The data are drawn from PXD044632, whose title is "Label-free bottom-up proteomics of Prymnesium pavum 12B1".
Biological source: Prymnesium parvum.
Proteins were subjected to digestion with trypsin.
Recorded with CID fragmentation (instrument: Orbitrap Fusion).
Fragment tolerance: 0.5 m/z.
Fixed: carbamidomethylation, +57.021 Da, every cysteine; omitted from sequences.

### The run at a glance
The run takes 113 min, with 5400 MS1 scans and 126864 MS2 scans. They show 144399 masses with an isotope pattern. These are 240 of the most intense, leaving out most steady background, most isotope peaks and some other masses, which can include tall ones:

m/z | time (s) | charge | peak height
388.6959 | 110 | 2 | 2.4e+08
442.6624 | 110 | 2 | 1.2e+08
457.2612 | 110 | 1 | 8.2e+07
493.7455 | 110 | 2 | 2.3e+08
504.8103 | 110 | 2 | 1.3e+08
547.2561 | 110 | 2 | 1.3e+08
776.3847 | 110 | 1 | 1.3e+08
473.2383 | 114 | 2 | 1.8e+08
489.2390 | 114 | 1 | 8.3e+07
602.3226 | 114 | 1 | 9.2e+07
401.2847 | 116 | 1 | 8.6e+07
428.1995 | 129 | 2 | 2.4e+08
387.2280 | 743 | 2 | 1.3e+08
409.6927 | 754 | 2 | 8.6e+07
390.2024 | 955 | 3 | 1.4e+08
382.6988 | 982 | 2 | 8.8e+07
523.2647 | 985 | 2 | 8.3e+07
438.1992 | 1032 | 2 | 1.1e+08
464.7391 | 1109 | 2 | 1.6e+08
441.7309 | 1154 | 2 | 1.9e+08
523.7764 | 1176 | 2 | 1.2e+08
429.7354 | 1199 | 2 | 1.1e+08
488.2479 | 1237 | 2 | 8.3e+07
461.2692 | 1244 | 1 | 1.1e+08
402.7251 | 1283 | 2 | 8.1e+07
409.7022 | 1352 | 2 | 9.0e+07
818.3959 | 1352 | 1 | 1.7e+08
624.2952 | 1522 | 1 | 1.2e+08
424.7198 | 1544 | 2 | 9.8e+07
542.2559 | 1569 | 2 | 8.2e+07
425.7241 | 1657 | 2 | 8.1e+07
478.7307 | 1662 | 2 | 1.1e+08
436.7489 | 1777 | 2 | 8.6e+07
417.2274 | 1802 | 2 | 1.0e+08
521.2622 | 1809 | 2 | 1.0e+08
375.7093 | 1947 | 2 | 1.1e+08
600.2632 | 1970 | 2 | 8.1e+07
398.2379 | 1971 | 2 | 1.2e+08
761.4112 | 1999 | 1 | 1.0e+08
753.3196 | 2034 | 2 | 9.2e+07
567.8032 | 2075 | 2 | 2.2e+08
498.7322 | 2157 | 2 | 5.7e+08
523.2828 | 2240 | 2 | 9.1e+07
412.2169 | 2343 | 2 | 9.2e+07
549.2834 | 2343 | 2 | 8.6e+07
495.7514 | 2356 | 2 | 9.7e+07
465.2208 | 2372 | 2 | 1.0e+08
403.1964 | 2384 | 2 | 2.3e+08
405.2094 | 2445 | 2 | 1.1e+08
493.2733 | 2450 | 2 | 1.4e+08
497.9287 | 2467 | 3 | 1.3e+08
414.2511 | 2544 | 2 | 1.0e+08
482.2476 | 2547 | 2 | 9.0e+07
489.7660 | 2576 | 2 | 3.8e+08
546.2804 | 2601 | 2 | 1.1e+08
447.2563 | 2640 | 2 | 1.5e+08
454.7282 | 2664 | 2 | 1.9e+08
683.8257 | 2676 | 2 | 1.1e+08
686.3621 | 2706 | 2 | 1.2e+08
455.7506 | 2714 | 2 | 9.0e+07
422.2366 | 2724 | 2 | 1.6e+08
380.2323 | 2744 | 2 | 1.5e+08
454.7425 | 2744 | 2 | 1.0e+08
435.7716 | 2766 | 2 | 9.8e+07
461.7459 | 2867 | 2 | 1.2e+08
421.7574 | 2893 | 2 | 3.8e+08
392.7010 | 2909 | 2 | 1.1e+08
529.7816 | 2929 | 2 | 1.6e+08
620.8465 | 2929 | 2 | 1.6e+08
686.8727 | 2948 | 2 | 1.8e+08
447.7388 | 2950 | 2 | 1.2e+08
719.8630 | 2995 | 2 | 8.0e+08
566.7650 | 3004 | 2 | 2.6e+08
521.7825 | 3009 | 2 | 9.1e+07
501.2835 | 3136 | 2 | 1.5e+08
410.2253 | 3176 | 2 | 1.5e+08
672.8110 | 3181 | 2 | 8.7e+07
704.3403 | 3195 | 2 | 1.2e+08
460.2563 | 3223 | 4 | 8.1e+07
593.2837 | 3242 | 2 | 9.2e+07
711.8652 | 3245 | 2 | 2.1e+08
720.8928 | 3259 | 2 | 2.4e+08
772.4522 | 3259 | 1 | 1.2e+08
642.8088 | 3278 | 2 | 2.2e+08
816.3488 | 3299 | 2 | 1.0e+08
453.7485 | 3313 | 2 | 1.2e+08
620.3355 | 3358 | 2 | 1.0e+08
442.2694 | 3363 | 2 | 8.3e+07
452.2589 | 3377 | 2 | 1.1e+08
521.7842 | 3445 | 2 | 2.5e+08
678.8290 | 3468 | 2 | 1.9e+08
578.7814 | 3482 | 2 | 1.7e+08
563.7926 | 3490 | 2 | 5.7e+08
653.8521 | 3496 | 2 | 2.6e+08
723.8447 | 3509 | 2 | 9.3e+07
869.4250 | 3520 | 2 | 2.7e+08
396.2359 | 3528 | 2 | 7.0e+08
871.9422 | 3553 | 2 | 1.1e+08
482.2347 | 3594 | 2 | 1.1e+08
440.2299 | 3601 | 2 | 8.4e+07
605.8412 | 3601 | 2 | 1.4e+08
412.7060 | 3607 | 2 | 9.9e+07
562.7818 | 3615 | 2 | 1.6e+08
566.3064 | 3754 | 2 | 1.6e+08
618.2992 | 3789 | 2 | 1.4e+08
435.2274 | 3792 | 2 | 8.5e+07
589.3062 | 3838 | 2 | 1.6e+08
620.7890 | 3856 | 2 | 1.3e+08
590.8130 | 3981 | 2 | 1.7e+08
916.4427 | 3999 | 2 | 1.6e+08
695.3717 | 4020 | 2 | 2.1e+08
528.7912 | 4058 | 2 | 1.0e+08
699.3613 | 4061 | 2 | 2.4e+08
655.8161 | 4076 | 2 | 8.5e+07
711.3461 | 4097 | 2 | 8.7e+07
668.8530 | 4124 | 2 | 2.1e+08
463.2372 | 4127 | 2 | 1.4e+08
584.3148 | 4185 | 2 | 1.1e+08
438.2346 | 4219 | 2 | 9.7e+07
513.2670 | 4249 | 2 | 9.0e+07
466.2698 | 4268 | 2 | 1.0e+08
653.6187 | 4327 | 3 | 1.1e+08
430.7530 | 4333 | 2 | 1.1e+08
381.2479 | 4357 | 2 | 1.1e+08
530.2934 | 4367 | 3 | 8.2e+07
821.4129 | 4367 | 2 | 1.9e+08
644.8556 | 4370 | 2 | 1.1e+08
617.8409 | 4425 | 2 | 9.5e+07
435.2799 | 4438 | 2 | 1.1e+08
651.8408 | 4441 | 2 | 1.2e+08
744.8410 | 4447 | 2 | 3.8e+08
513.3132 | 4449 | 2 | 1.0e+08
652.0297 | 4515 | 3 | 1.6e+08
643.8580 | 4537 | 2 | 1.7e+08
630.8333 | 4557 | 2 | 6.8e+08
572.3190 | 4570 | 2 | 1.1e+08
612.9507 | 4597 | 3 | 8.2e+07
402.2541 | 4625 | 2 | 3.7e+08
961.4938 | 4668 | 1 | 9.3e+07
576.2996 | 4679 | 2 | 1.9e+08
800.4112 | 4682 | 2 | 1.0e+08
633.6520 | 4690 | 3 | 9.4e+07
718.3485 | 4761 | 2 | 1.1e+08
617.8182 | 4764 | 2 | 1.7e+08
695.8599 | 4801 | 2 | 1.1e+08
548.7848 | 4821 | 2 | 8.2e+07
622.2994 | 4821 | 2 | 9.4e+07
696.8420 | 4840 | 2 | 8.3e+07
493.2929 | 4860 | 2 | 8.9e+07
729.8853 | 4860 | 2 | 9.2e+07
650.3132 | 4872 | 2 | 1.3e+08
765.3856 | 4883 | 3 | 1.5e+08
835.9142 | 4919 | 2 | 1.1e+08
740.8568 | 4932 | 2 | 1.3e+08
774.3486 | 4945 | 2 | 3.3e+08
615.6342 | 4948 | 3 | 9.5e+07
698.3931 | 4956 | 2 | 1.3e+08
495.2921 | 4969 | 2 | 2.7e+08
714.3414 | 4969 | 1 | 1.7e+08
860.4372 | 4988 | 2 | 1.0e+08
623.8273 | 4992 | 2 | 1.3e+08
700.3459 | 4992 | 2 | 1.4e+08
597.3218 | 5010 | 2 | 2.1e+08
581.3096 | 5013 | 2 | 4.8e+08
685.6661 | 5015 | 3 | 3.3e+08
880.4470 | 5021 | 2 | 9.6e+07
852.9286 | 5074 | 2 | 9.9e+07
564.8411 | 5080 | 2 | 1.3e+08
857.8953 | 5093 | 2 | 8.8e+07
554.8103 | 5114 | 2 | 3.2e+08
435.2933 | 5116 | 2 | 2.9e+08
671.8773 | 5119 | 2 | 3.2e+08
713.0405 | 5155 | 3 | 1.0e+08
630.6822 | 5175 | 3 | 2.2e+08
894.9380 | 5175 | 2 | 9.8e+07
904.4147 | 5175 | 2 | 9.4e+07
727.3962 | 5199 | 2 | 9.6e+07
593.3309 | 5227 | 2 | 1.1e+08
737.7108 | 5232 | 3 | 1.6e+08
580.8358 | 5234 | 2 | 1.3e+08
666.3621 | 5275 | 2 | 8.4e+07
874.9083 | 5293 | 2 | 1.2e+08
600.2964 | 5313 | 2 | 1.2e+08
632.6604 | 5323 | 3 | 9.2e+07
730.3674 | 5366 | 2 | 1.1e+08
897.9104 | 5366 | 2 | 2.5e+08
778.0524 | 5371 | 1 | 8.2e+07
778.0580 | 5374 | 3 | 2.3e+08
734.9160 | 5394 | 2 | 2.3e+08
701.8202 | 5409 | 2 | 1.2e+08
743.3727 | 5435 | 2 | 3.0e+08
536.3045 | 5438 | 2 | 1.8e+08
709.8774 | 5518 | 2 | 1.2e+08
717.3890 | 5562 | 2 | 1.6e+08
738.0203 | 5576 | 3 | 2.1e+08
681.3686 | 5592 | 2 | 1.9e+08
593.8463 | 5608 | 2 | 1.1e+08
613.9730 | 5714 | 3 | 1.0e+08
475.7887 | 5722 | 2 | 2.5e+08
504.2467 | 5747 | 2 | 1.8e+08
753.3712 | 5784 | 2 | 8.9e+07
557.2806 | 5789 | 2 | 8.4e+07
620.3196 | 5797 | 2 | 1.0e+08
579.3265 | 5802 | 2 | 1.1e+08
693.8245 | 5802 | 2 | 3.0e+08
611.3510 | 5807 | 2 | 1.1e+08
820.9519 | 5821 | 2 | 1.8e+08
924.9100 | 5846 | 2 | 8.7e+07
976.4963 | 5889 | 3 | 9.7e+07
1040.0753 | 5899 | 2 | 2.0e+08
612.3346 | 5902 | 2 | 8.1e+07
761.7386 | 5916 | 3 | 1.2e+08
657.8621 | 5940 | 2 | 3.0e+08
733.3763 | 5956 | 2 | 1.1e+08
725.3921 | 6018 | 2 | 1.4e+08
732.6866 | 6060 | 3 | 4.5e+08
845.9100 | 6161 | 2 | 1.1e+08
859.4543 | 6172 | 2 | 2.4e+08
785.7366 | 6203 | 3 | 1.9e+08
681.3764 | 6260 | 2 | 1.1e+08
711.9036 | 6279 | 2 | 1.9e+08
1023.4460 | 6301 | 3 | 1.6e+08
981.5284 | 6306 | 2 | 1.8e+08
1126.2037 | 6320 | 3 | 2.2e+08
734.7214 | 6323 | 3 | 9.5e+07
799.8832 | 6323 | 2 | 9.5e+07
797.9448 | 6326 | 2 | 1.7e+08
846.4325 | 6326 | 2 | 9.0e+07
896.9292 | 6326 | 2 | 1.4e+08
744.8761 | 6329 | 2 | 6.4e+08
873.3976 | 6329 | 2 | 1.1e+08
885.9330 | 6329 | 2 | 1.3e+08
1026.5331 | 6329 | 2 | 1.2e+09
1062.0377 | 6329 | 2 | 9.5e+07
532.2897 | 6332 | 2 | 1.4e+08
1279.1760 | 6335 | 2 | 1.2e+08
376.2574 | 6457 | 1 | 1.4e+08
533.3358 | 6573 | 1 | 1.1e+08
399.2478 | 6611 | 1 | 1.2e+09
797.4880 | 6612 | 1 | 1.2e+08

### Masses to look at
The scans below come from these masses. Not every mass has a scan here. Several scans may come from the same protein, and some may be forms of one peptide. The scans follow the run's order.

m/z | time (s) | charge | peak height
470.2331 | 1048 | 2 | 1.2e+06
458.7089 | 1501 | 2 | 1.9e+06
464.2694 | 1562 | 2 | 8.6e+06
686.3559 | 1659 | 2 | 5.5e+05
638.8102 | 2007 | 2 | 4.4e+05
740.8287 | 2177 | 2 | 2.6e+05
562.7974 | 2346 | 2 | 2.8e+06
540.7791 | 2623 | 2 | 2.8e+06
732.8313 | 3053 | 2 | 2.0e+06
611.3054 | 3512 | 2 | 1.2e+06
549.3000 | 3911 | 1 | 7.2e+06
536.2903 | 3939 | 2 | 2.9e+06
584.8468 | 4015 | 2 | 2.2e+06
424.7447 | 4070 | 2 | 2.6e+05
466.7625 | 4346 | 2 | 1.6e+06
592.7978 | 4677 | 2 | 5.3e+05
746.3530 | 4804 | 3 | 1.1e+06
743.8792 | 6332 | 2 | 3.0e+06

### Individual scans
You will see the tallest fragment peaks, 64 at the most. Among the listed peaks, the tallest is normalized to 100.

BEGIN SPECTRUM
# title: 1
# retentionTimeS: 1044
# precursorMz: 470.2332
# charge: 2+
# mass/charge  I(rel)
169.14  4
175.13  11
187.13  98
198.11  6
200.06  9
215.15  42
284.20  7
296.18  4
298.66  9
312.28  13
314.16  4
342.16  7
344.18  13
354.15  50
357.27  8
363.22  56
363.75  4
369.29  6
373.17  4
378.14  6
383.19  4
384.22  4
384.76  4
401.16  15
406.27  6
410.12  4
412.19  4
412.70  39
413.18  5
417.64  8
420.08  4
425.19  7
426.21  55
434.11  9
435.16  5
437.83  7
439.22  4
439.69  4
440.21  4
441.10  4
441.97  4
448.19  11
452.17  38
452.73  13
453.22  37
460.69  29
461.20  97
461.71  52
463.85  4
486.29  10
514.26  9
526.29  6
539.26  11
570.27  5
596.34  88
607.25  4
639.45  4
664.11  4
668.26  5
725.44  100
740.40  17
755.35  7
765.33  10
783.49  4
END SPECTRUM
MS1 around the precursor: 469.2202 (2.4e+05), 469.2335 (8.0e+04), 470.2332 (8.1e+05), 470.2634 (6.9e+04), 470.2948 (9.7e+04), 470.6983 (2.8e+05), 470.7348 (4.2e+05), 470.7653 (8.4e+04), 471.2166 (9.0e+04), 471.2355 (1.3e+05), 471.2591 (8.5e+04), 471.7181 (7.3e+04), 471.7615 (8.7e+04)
Peaks accounted for: 175.13 (y1), 312.28 (y2), 426.21 (y3), 539.26 (y4), 596.34 (y5), 298.66 (y5++), 725.44 (y6), 363.22 (y6++), 412.70 (y7++), 215.15 (b2), 344.18 (b3), 401.16 (b4), 514.26 (b5), 765.33 (b7), 383.19 (b4-H2O), 187.13 (a2), 373.17 (a4), 486.29 (a5), 461.20 (prec-H2O++)
First choice: DVEGLNHR (prob. 0.99)
Source protein: Methenyltetrahydrofolate cyclohydrolase (AB1Y20_004693, A0AB34IZI8)

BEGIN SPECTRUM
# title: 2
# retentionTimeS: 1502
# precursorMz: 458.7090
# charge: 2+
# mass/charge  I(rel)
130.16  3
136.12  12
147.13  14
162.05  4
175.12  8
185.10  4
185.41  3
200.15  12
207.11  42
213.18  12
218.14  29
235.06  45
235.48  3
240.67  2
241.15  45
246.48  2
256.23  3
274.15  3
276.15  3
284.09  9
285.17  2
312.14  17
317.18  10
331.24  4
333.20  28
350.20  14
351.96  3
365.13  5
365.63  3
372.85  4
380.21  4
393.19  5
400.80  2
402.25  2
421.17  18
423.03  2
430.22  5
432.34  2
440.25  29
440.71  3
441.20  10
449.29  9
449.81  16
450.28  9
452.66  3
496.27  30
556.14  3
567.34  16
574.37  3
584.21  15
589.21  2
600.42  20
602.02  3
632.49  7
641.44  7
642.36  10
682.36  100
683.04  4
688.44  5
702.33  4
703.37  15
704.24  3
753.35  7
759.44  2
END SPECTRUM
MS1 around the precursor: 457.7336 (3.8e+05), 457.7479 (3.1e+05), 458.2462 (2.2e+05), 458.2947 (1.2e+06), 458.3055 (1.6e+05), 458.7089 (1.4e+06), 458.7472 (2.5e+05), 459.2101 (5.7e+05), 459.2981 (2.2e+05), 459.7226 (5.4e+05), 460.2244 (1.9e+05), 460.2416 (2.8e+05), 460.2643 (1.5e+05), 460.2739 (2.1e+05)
Peaks accounted for: 175.12 (y1), 276.15 (y2), 333.20 (y3), 496.27 (y4), 567.34 (y5), 284.09 (y5++), 682.36 (y6), 753.35 (y7), 235.06 (b2), 350.20 (b3), 421.17 (b4), 584.21 (b5), 207.11 (a2), 393.19 (a4), 449.81 (prec-H2O++)
First choice: YADAYGTR (prob. 0.99)
Source protein: ER membrane protein complex subunit 1 (AB1Y20_022918, A0AB34JDH1)

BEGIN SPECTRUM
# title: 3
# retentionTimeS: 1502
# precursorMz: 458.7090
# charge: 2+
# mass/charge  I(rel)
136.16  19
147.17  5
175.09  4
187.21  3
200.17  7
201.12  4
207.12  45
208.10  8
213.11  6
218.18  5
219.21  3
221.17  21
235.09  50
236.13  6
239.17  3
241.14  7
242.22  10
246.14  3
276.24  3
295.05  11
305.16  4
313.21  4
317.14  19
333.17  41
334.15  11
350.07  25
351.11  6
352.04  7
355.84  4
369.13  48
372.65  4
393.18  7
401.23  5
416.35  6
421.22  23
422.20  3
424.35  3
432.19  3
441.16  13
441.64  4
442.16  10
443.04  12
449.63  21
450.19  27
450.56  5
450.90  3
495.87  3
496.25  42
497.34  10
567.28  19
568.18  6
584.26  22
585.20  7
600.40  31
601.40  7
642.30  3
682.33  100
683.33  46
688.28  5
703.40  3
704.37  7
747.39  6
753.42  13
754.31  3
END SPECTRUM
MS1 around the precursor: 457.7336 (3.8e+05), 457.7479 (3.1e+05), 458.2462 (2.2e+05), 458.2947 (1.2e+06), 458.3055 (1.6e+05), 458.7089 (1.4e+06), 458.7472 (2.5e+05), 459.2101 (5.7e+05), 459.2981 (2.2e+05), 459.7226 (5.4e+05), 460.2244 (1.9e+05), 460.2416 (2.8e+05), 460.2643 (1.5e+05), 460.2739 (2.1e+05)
Same precursor as scan 2 and at about the same time. Recurring here: scan 2's b5, y1, y2, y3, y4, y5, y6 and y7.
Peaks accounted for: 175.09 (y1), 276.24 (y2), 333.17 (y3), 496.25 (y4), 567.28 (y5), 682.33 (y6), 753.42 (y7), 235.09 (b2), 350.07 (b3), 421.22 (b4), 584.26 (b5), 207.12 (a2), 393.18 (a4), 449.63 (prec-H2O++), 351.11 (b3 13C), 422.20 (b4 13C), 497.34 (y4 13C), 568.18 (y5 13C), 585.20 (b5 13C), 683.33 (y6 13C), 754.31 (y7 13C)
First choice: YADAYGTR (prob. 0.99)
Source protein: ER membrane protein complex subunit 1 (AB1Y20_022918, A0AB34JDH1)

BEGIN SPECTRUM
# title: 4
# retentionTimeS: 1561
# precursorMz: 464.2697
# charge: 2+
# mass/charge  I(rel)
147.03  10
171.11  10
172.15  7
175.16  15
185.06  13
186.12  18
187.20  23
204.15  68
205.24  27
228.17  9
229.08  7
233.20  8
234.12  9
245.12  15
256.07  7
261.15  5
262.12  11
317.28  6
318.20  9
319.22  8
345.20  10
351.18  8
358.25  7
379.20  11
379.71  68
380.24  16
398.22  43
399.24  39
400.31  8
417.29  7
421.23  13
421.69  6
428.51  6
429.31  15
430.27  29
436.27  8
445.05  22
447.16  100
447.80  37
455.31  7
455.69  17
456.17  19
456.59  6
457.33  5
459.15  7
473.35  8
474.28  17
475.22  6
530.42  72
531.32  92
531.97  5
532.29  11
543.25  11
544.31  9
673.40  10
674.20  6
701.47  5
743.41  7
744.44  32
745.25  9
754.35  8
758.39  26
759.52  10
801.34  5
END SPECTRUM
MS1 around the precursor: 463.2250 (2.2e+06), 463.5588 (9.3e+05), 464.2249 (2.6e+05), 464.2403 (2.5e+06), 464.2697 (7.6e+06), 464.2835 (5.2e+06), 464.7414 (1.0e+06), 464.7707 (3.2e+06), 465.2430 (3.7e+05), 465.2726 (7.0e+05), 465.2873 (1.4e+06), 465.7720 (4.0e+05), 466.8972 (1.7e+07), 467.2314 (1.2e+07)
Peaks accounted for: no assignments
First choice: unidentified

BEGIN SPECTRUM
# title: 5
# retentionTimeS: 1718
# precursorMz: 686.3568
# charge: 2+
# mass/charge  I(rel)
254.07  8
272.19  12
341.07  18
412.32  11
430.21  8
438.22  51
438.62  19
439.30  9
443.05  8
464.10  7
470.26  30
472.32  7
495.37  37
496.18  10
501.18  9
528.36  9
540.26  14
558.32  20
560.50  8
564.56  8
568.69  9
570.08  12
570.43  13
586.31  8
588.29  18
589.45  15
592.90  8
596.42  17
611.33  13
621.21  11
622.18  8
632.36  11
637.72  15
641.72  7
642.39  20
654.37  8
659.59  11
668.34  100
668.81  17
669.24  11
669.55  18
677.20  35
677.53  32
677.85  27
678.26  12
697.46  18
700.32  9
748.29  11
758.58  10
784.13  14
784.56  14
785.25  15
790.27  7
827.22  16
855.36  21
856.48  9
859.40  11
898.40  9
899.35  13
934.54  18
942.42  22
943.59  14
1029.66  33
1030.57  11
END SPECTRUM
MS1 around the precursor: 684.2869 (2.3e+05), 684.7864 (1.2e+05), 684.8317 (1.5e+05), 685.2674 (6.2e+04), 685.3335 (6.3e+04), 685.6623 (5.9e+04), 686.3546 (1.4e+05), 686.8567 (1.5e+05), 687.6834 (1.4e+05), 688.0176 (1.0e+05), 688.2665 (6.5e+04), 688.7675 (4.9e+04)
Peaks accounted for: 341.07 (y3), 438.22 (y4), 495.37 (y5), 596.42 (y6), 697.46 (y7), 784.56 (y8), 855.36 (y9), 942.42 (y10), 1029.66 (y11), 586.31 (y13++), 272.19 (b3), 430.21 (b5), 588.29 (b7), 934.54 (b11), 254.07 (b3-H2O), 412.32 (b5-H2O), 859.40 (b10-H2O), 560.50 (a7), 677.20 (prec-H2O++), 496.18 (y5 13C), 856.48 (y9 13C), 943.59 (y10 13C), 1030.57 (y11 13C)
First choice: LSAASSASTTGPPPK (prob. 0.99)
Source protein: ER membrane protein complex subunit 1 (AB1Y20_022918, A0AB34JDH1)

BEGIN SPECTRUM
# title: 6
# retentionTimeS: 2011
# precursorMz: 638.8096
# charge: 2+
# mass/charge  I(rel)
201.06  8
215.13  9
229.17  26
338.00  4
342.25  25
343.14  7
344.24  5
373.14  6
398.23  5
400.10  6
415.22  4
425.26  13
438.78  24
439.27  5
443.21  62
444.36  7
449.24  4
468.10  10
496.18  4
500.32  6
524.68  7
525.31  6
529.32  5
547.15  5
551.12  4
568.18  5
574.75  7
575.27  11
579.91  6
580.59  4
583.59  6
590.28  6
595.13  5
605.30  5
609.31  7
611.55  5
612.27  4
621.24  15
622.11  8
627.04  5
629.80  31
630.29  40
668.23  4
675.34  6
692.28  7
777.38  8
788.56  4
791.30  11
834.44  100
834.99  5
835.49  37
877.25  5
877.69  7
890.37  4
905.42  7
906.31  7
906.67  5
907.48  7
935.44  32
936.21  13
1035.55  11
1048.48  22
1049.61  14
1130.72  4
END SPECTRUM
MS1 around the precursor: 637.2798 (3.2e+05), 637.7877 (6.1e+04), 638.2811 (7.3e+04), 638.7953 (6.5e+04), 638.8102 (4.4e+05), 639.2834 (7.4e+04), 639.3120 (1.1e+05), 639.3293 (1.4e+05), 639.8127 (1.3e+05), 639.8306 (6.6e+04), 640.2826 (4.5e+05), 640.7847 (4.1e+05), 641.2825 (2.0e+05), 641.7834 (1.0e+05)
Peaks accounted for: 449.24 (y5), 609.31 (y6), 834.44 (y8), 935.44 (y9), 468.10 (y9++), 1048.48 (y10), 229.17 (b2), 342.25 (b3), 443.21 (b4), 425.26 (b4-H2O), 201.06 (a2), 415.22 (a4), 630.29 (prec-H2O++), 444.36 (b4 13C), 1049.61 (y10 13C)
First choice: VELTPQCGGTSK (prob. 0.99)
Source protein: Large ribosomal subunit protein uL6 alpha-beta domain-containing protein (AB1Y20_015995, A0AB34JYA5)

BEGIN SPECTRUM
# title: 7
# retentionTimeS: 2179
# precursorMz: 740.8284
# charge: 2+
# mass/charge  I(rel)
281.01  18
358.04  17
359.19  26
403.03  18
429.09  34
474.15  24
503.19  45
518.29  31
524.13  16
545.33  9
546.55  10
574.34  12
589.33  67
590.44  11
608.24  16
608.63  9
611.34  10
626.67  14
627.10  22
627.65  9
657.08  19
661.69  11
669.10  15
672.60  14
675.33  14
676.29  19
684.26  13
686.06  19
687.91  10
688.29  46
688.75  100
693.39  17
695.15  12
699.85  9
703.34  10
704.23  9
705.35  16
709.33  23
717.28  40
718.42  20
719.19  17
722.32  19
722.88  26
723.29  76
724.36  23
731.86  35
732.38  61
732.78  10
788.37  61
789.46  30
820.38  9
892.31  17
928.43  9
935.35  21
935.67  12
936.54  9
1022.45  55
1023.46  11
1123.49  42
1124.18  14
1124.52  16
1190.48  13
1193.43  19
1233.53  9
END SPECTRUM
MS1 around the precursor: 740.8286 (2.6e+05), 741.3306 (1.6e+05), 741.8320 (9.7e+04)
Peaks accounted for: 359.19 (y3), 474.15 (y4), 589.33 (y5), 717.28 (y6), 788.37 (y7), 935.35 (y8), 1022.45 (y9), 1123.49 (y10), 358.04 (b3), 693.39 (b6), 892.31 (b8), 1193.43 (b11), 675.33 (b6-H2O), 731.86 (prec-H2O++), 590.44 (y5 13C), 718.42 (y6 13C), 789.46 (y7 13C), 1023.46 (y9 13C)
First choice: VEETSM[+15.9949]AQDDALR (prob. 0.99)
Source protein: Methenyltetrahydrofolate cyclohydrolase (AB1Y20_004693, A0AB34IZI8)

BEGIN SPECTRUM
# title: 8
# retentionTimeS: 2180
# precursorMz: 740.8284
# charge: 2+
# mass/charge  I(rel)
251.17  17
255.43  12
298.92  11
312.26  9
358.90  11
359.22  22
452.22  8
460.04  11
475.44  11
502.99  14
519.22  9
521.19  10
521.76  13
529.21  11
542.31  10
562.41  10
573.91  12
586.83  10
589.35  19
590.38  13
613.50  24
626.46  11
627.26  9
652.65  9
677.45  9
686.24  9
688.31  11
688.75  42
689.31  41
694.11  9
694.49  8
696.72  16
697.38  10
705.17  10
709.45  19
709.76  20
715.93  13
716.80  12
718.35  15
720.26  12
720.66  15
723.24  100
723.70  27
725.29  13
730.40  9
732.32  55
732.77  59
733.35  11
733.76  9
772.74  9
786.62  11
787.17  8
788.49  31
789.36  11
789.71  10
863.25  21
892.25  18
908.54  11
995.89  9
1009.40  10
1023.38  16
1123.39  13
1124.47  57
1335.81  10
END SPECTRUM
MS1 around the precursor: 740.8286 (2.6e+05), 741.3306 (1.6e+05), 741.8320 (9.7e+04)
Same precursor as scan 7 and at about the same time. Shared peaks include scan 7's b8, y3, y5, y7 and y10.
Peaks accounted for: 359.22 (y3), 589.35 (y5), 788.49 (y7), 1123.39 (y10), 562.41 (y10++), 892.25 (b8), 732.77 (prec-NH3++), 789.36 (y7 13C)
First choice: VEETSM[+15.9949]AQDDALR (prob. 0.90)
Source protein: Methenyltetrahydrofolate cyclohydrolase (AB1Y20_004693, A0AB34IZI8)

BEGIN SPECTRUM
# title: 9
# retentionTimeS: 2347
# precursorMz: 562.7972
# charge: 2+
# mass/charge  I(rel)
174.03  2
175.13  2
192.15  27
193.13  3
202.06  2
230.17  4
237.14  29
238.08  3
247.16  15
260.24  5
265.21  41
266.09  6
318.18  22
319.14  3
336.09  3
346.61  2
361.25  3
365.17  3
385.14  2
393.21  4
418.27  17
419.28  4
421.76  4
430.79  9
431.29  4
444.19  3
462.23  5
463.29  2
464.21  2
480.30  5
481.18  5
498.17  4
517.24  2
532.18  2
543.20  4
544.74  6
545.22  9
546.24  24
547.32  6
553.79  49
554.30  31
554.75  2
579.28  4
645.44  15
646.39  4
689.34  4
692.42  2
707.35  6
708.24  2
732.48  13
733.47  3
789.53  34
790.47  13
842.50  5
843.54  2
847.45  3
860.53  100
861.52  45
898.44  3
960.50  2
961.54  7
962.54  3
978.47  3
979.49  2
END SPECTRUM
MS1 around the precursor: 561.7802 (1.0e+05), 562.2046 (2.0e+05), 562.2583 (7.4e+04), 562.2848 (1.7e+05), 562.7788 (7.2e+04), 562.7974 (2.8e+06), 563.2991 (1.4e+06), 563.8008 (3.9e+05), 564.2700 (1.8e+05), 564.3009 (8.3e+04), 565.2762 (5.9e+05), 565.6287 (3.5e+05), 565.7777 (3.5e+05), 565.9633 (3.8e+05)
Peaks accounted for: 260.24 (y2), 361.25 (y3), 418.27 (y4), 546.24 (y5), 645.44 (y6), 732.48 (y7), 789.53 (y8), 860.53 (y9), 430.79 (y9++), 265.21 (b2), 393.21 (b4), 480.30 (b5), 579.28 (b6), 707.35 (b7), 978.47 (b10), 842.50 (y9-H2O), 247.16 (b2-H2O), 318.18 (b3-H2O), 462.23 (b5-H2O), 689.34 (b7-H2O), 847.45 (b9-H2O), 960.50 (b10-H2O), 237.14 (a2), 365.17 (a4), 553.79 (prec-H2O++), 419.28 (y4 13C), 547.32 (y5 13C), 646.39 (y6 13C), 708.24 (b7 13C), 733.47 (y7 13C), 790.47 (y8 13C), 861.52 (y9 13C), 979.49 (b10 13C)
First choice: YTAGSVQGTIK (prob. 0.99)
Source protein: Methenyltetrahydrofolate cyclohydrolase (AB1Y20_004693, A0AB34IZI8)

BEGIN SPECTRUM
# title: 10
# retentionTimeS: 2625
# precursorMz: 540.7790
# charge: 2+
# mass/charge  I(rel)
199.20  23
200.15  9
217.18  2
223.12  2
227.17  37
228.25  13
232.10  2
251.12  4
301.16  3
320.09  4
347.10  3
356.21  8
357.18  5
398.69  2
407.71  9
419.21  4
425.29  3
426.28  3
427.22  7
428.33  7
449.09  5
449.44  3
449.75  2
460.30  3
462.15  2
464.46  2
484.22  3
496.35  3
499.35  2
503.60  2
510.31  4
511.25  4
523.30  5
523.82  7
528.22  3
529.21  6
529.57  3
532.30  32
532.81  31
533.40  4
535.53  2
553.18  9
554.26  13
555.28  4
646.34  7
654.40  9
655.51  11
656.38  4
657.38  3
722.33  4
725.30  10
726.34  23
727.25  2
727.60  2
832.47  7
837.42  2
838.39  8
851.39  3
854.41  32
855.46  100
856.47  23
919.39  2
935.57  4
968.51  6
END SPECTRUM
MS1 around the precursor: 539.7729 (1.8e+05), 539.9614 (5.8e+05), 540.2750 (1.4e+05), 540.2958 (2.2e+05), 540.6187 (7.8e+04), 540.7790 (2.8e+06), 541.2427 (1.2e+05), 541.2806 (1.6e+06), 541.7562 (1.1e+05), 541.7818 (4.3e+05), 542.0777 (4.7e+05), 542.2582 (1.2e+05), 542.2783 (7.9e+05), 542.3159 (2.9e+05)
Peaks accounted for: 425.29 (y3), 496.35 (y4), 553.18 (y5), 654.40 (y6), 725.30 (y7), 854.41 (y8), 484.22 (y9++), 227.17 (b2), 356.21 (b3), 427.22 (b4), 528.22 (b5), 656.38 (b7), 837.42 (y8-NH3), 510.31 (b5-H2O), 199.20 (a2)
First choice: ILEATGAYDK (prob. 0.99)
Source protein: Methenyltetrahydrofolate cyclohydrolase (AB1Y20_004693, A0AB34IZI8)

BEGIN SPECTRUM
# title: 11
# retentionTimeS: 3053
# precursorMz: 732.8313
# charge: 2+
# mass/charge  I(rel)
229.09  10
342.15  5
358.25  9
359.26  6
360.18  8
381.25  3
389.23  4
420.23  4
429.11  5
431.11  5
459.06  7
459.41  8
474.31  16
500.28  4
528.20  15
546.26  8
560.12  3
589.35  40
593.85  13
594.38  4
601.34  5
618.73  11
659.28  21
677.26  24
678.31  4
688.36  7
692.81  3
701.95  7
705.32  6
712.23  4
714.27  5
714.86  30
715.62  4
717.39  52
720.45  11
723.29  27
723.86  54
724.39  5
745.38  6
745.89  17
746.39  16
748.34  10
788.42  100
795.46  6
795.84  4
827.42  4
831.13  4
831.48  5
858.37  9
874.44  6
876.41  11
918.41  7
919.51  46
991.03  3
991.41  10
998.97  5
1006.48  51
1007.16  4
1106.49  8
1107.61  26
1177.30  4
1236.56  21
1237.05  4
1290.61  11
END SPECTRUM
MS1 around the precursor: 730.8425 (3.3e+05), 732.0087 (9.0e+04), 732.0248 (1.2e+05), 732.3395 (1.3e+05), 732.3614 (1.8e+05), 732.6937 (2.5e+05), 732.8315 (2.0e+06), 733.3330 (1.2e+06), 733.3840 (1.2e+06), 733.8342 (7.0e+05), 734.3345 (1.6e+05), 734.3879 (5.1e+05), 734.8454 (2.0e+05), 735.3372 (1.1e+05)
Against scan 7, the neutral mass is about 15.99 Da lighter. Recurring here: scan 7's b3, y4, y5, y6 and y7. Shifted by that mass: scan 7's b6 to 677.26, b8 to 876.41, y8 to 919.51, y9 to 1006.48, y10 to 1107.61.
Peaks accounted for: 474.31 (y4), 589.35 (y5), 717.39 (y6), 788.42 (y7), 919.51 (y8), 1006.48 (y9), 1107.61 (y10), 1236.56 (y11), 618.73 (y11++), 229.09 (b2), 358.25 (b3), 459.41 (b4), 546.26 (b5), 677.26 (b6), 748.34 (b7), 876.41 (b8), 991.41 (b9), 1106.49 (b10), 1290.61 (b12), 342.15 (y3-NH3), 528.20 (b5-H2O), 659.28 (b6-H2O), 858.37 (b8-H2O), 723.86 (prec-H2O++), 678.31 (b6 13C)
First choice: VEETSMAQDDALR (prob. 0.99)
Source protein: Methenyltetrahydrofolate cyclohydrolase (AB1Y20_004693, A0AB34IZI8)

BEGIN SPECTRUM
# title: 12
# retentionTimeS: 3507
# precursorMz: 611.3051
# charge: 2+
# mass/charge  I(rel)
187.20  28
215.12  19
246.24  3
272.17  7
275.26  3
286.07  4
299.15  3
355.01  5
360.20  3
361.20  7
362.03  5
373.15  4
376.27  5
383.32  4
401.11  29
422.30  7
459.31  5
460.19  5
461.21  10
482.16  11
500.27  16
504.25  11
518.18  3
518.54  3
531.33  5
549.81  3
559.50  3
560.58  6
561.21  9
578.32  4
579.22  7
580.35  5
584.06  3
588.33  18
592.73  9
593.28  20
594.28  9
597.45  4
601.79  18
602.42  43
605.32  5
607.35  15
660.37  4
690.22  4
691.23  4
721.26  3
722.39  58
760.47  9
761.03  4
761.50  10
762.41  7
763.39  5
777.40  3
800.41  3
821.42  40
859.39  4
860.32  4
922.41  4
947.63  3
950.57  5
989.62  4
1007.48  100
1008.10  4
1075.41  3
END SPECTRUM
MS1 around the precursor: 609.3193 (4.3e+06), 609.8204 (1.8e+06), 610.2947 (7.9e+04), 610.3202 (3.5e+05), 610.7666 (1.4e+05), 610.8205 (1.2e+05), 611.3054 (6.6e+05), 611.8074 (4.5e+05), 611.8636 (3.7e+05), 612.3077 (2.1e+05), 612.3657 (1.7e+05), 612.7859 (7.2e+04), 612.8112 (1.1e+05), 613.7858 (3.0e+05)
Peaks accounted for: 275.26 (y3), 422.30 (y4), 607.35 (y6), 722.39 (y7), 821.42 (y8), 950.57 (y9), 1007.48 (y10), 504.25 (y10++), 561.21 (y11++), 215.12 (b2), 272.17 (b3), 401.11 (b4), 500.27 (b5), 800.41 (b8), 383.32 (b4-H2O), 482.16 (b5-H2O), 187.20 (a2), 373.15 (a4), 602.42 (prec-H2O++)
First choice: TLGEVDGQFGAK (prob. 0.99)
Source protein: Methenyltetrahydrofolate cyclohydrolase (AB1Y20_004693, A0AB34IZI8)

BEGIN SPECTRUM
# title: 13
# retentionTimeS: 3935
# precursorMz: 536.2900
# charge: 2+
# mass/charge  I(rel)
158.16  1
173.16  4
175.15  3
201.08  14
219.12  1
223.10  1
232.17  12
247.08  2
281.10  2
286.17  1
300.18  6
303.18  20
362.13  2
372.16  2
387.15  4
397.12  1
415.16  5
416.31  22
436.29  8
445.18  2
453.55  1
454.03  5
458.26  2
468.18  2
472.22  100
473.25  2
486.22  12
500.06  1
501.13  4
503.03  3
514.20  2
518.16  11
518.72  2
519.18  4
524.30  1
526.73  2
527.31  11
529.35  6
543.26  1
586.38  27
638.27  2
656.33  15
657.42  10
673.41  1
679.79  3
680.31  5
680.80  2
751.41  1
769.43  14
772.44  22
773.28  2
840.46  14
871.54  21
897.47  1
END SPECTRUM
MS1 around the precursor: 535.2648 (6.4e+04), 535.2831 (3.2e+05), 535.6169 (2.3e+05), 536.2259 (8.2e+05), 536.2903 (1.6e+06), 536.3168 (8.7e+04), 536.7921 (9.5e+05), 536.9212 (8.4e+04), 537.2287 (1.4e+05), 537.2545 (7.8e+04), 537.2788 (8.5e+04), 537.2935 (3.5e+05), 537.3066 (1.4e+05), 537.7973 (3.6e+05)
Peaks accounted for: 175.15 (y1), 232.17 (y2), 303.18 (y3), 416.31 (y4), 529.35 (y5), 586.38 (y6), 657.42 (y7), 772.44 (y8), 871.54 (y9), 436.29 (y9++), 201.08 (b2), 300.18 (b3), 415.16 (b4), 486.22 (b5), 543.26 (b6), 656.33 (b7), 769.43 (b8), 840.46 (b9), 897.47 (b10), 468.18 (b5-H2O), 638.27 (b7-H2O), 173.16 (a2), 387.15 (a4), 458.26 (a5), 527.31 (prec-H2O++), 773.28 (y8 13C)
First choice: AEVDAGLLAGR (prob. 0.99)
Source protein: Methenyltetrahydrofolate cyclohydrolase (AB1Y20_004693, A0AB34IZI8)

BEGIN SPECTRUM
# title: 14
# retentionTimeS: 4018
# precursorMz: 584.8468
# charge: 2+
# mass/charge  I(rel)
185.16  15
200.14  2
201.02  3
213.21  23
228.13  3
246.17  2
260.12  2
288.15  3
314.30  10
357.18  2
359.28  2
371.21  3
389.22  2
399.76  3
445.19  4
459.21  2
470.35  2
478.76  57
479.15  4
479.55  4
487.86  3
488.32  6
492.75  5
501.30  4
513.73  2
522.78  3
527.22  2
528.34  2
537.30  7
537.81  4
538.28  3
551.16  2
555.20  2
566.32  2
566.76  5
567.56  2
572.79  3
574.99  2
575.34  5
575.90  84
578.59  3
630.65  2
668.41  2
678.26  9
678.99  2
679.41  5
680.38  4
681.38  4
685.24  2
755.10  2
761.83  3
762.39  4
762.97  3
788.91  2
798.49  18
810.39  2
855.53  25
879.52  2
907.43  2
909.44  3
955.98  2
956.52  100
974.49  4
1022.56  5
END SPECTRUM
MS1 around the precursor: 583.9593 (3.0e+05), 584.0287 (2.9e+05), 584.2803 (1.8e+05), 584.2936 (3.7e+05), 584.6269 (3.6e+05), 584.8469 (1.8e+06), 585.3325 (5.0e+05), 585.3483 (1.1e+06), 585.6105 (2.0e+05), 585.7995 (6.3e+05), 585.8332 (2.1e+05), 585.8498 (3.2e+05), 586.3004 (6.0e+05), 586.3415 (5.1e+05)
Peaks accounted for: 359.28 (y3), 488.32 (y4), 798.49 (y7), 399.76 (y7++), 855.53 (y8), 956.52 (y9), 478.76 (y9++), 528.34 (y10++), 213.21 (b2), 314.30 (b3), 371.21 (b4), 681.38 (b7), 810.39 (b8), 909.44 (b9), 1022.56 (b10), 470.35 (y4-H2O), 185.16 (a2), 575.90 (prec-H2O++)
First choice: IVTGPNVEVLK (prob. 0.99)
Source protein: ER membrane protein complex subunit 1 (AB1Y20_022918, A0AB34JDH1)

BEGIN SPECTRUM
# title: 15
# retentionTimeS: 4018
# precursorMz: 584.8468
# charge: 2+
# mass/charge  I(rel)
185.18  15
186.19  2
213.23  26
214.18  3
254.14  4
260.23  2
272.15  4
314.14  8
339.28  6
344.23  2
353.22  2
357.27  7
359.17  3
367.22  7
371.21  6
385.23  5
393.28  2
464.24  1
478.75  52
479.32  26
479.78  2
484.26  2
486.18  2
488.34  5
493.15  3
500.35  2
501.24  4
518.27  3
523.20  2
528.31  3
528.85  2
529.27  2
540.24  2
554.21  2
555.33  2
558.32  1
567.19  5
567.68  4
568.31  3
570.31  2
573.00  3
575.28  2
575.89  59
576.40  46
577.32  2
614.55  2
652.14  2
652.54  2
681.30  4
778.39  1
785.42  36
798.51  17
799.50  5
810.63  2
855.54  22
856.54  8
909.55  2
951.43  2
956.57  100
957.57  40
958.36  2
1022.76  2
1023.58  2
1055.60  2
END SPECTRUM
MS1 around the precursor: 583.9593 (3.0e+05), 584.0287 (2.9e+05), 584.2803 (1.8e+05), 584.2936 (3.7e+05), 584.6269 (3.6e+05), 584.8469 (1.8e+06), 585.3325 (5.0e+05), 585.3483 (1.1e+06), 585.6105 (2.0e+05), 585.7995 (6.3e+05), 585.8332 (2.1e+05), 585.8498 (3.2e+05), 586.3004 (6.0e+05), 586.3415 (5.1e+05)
The same precursor as scan 14 and at about the same time. Recurring here: scan 14's b10, y3, y4, y7, y8, y9, y9++ and y10++.
Peaks accounted for: 260.23 (y2), 359.17 (y3), 488.34 (y4), 798.51 (y7), 855.54 (y8), 956.57 (y9), 478.75 (y9++), 528.31 (y10++), 213.23 (b2), 314.14 (b3), 371.21 (b4), 681.30 (b7), 909.55 (b9), 1022.76 (b10), 185.18 (a2), 575.89 (prec-H2O++), 799.50 (y7 13C), 856.54 (y8 13C), 957.57 (y9 13C)
First choice: IVTGPNVEVLK (prob. 0.99)
Source protein: ER membrane protein complex subunit 1 (AB1Y20_022918, A0AB34JDH1)

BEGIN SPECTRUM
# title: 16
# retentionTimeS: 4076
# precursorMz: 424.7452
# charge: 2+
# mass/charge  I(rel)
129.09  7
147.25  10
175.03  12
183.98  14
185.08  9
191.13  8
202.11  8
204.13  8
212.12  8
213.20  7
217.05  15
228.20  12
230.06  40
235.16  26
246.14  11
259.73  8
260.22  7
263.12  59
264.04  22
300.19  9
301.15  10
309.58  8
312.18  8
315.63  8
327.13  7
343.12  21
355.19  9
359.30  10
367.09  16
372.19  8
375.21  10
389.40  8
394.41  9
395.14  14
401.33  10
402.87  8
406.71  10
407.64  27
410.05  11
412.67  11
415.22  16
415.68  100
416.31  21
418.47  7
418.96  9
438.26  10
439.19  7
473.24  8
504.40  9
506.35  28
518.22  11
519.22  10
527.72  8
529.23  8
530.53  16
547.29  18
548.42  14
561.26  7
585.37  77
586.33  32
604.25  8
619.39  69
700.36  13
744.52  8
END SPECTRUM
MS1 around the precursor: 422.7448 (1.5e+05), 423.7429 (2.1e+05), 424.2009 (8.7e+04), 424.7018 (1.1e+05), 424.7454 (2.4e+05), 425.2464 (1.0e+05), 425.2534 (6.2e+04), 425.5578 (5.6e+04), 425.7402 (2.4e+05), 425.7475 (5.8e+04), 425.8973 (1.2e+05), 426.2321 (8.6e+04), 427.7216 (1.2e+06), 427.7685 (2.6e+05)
Peaks accounted for: 246.14 (y2), 359.30 (y3), 506.35 (y4), 619.39 (y5), 230.06 (b2), 343.12 (b3), 129.09 (y1-H2O), 212.12 (b2-H2O), 585.37 (b5-H2O), 202.11 (a2), 415.68 (prec-H2O++), 586.33 (b5-H2O 13C)
First choice: NDIFIVK (prob. 0.99)
Source protein: Intraflagellar transport protein 122 homolog (AB1Y20_010075, A0AB34K646)

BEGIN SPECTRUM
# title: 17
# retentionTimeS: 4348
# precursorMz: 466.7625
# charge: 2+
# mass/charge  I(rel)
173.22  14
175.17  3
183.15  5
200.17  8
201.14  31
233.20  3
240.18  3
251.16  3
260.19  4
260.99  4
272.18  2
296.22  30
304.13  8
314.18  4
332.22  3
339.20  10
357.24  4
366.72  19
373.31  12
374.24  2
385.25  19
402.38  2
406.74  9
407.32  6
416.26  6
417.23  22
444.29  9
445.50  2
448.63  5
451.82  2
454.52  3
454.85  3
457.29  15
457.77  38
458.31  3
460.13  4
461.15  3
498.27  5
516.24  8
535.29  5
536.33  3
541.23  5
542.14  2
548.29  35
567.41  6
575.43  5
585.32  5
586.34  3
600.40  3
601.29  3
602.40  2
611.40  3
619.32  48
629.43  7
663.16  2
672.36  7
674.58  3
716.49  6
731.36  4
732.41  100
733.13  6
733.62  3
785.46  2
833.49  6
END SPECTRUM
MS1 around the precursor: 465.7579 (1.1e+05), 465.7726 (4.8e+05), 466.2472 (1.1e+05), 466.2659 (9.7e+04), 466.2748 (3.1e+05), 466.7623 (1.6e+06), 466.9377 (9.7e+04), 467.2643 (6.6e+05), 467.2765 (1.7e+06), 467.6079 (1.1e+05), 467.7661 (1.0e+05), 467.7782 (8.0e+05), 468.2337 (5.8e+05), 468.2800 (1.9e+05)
Peaks accounted for: 175.17 (y1), 304.13 (y2), 417.23 (y3), 548.29 (y4), 619.32 (y5), 732.41 (y6), 366.72 (y6++), 833.49 (y7), 201.14 (b2), 314.18 (b3), 385.25 (b4), 516.24 (b5), 629.43 (b6), 183.15 (b2-H2O), 296.22 (b3-H2O), 498.27 (b5-H2O), 611.40 (b6-H2O), 173.22 (a2), 457.77 (prec-H2O++)
First choice: VTIAMLER (prob. 0.99)
Source protein: Methenyltetrahydrofolate cyclohydrolase (AB1Y20_004693, A0AB34IZI8)

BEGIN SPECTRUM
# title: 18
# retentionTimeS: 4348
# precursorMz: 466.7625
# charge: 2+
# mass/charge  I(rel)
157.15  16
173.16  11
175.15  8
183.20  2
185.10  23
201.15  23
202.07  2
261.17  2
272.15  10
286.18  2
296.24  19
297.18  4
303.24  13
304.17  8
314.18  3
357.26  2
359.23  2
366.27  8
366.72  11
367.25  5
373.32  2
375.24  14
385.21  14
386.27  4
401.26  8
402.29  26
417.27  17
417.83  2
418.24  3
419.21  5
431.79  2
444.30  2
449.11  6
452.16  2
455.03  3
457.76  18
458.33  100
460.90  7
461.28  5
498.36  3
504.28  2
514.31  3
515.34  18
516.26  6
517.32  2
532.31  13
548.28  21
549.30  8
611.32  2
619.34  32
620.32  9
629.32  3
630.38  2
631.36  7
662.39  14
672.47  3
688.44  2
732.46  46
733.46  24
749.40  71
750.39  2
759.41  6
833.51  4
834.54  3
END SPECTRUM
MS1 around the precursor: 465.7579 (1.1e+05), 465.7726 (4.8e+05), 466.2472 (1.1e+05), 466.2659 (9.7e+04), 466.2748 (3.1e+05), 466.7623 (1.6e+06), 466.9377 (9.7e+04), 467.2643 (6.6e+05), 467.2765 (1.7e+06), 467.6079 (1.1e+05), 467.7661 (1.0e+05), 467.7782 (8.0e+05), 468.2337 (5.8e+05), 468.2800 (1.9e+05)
The same precursor as scan 17 and at about the same time. The peaks in common include that scan's y1, y2, y3, y4, y5, y6, y6++ and y7.
Peaks accounted for: 175.15 (y1), 304.17 (y2), 417.27 (y3), 548.28 (y4), 619.34 (y5), 732.46 (y6), 366.72 (y6++), 833.51 (y7), 201.15 (b2), 314.18 (b3), 385.21 (b4), 516.26 (b5), 629.32 (b6), 157.15 (y1-H2O), 183.20 (b2-H2O), 296.24 (b3-H2O), 498.36 (b5-H2O), 611.32 (b6-H2O), 173.16 (a2), 357.26 (a4), 457.76 (prec-H2O++), 386.27 (b4 13C), 517.32 (b5 13C), 549.30 (y4 13C), 620.32 (y5 13C), 733.46 (y6 13C)
First choice: VTIAMLER (prob. 0.99)
Source protein: Methenyltetrahydrofolate cyclohydrolase (AB1Y20_004693, A0AB34IZI8)

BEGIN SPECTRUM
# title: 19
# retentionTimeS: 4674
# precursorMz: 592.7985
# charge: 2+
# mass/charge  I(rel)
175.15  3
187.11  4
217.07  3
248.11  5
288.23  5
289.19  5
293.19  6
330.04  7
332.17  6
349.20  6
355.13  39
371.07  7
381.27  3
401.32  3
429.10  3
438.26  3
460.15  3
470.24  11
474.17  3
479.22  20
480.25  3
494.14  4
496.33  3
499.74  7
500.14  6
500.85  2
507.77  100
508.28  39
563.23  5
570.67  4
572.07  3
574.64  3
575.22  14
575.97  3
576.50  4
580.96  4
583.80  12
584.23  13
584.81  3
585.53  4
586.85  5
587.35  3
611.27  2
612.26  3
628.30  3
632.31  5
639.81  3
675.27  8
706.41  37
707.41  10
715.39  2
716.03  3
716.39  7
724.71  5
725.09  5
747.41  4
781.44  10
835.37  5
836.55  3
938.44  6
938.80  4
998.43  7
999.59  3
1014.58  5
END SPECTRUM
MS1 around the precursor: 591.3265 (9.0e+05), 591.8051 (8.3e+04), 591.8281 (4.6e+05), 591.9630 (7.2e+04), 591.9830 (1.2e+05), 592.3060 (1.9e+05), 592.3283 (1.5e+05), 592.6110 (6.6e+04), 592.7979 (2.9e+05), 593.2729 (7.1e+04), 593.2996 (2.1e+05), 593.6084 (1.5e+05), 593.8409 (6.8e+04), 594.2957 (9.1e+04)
Peaks accounted for: 175.15 (y1), 349.20 (y3), 496.33 (y4), 706.41 (y6), 835.37 (y7), 998.43 (y8), 187.11 (b2), 479.22 (b4), 583.80 (prec-H2O++), 480.25 (b4 13C), 707.41 (y6 13C), 999.59 (y8 13C)
First choice: VSYEPLFSSR (prob. 0.99)
Source protein: Mitochondrial fission process protein 1 (AB1Y20_001275, A0AB34KAL5)

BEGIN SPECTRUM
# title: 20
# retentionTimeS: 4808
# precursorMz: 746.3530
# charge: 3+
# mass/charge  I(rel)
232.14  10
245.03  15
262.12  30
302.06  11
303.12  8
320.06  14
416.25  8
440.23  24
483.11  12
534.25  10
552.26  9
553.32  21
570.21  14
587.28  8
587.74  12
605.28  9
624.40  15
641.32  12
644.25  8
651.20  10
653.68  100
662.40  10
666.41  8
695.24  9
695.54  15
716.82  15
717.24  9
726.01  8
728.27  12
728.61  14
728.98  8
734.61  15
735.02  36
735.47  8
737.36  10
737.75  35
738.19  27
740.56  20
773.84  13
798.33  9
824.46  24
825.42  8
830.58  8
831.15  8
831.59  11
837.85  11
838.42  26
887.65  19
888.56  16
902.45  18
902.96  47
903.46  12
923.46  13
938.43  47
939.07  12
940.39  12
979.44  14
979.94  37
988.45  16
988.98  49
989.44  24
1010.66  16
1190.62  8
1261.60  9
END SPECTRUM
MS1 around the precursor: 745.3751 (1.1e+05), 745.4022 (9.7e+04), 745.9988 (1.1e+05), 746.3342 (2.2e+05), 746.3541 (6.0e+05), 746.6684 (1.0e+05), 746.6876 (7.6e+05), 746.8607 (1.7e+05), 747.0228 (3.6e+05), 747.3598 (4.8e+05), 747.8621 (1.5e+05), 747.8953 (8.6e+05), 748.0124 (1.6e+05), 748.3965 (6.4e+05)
Peaks accounted for: 666.41 (y13++), 716.82 (y14++), 773.84 (y15++), 837.85 (y16++), 902.45 (y17++), 938.43 (y18++), 988.45 (y19++), 262.12 (b2), 824.46 (b16++), 245.03 (b2-NH3), 416.25 (b4-H2O), 740.56 (prec-H2O+++)
First choice: FNTAEELTGIAVNDGDEGEKK (prob. 0.90)
Source protein: PSP proline-rich domain-containing protein (AB1Y20_021973, A0AB34JI11)

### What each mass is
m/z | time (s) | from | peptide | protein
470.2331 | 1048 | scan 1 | DVEGLNHR | Methenyltetrahydrofolate cyclohydrolase (A0AB34IZI8)
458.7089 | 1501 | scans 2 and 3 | YADAYGTR | ER membrane protein complex subunit 1 (A0AB34JDH1)
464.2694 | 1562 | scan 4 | not assigned | -
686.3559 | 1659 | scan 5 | LSAASSASTTGPPPK | ER membrane protein complex subunit 1 (A0AB34JDH1)
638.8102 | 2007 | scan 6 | VELTPQCGGTSK | Large ribosomal subunit protein uL6 alpha-beta domain-containing protein (A0AB34JYA5)
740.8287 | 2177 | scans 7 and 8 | VEETSM[+15.9949]AQDDALR | Methenyltetrahydrofolate cyclohydrolase (A0AB34IZI8)
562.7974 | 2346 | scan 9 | YTAGSVQGTIK | Methenyltetrahydrofolate cyclohydrolase (A0AB34IZI8)
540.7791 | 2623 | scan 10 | ILEATGAYDK | Methenyltetrahydrofolate cyclohydrolase (A0AB34IZI8)
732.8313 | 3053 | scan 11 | VEETSMAQDDALR | Methenyltetrahydrofolate cyclohydrolase (A0AB34IZI8)
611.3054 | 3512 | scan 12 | TLGEVDGQFGAK | Methenyltetrahydrofolate cyclohydrolase (A0AB34IZI8)
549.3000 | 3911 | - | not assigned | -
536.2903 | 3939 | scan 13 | AEVDAGLLAGR | Methenyltetrahydrofolate cyclohydrolase (A0AB34IZI8)
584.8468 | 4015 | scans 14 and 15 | IVTGPNVEVLK | ER membrane protein complex subunit 1 (A0AB34JDH1)
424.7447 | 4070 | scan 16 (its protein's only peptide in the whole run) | NDIFIVK | Intraflagellar transport protein 122 homolog (A0AB34K646) (rests on one peptide)
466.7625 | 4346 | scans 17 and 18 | VTIAMLER | Methenyltetrahydrofolate cyclohydrolase (A0AB34IZI8)
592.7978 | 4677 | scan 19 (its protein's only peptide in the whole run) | VSYEPLFSSR | Mitochondrial fission process protein 1 (A0AB34KAL5) (rests on one peptide)
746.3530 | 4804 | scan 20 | FNTAEELTGIAVNDGDEGEKK | PSP proline-rich domain-containing protein (A0AB34JI11)
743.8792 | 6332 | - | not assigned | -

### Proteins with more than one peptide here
- Scans 1, 7, 8, 9, 10, 11, 12, 13, 17 and 18: 7 peptides of Methenyltetrahydrofolate cyclohydrolase (AB1Y20_004693, A0AB34IZI8). These scans cover residues 19-29, 113-120, 131-142, 156-165, 213-236 and 289-296 of its 336 residues.
- Scans 2, 3, 5, 14 and 15: 3 peptides of ER membrane protein complex subunit 1 (AB1Y20_022918, A0AB34JDH1). These scans cover residues 329-339 and 494-516 of its 997 residues.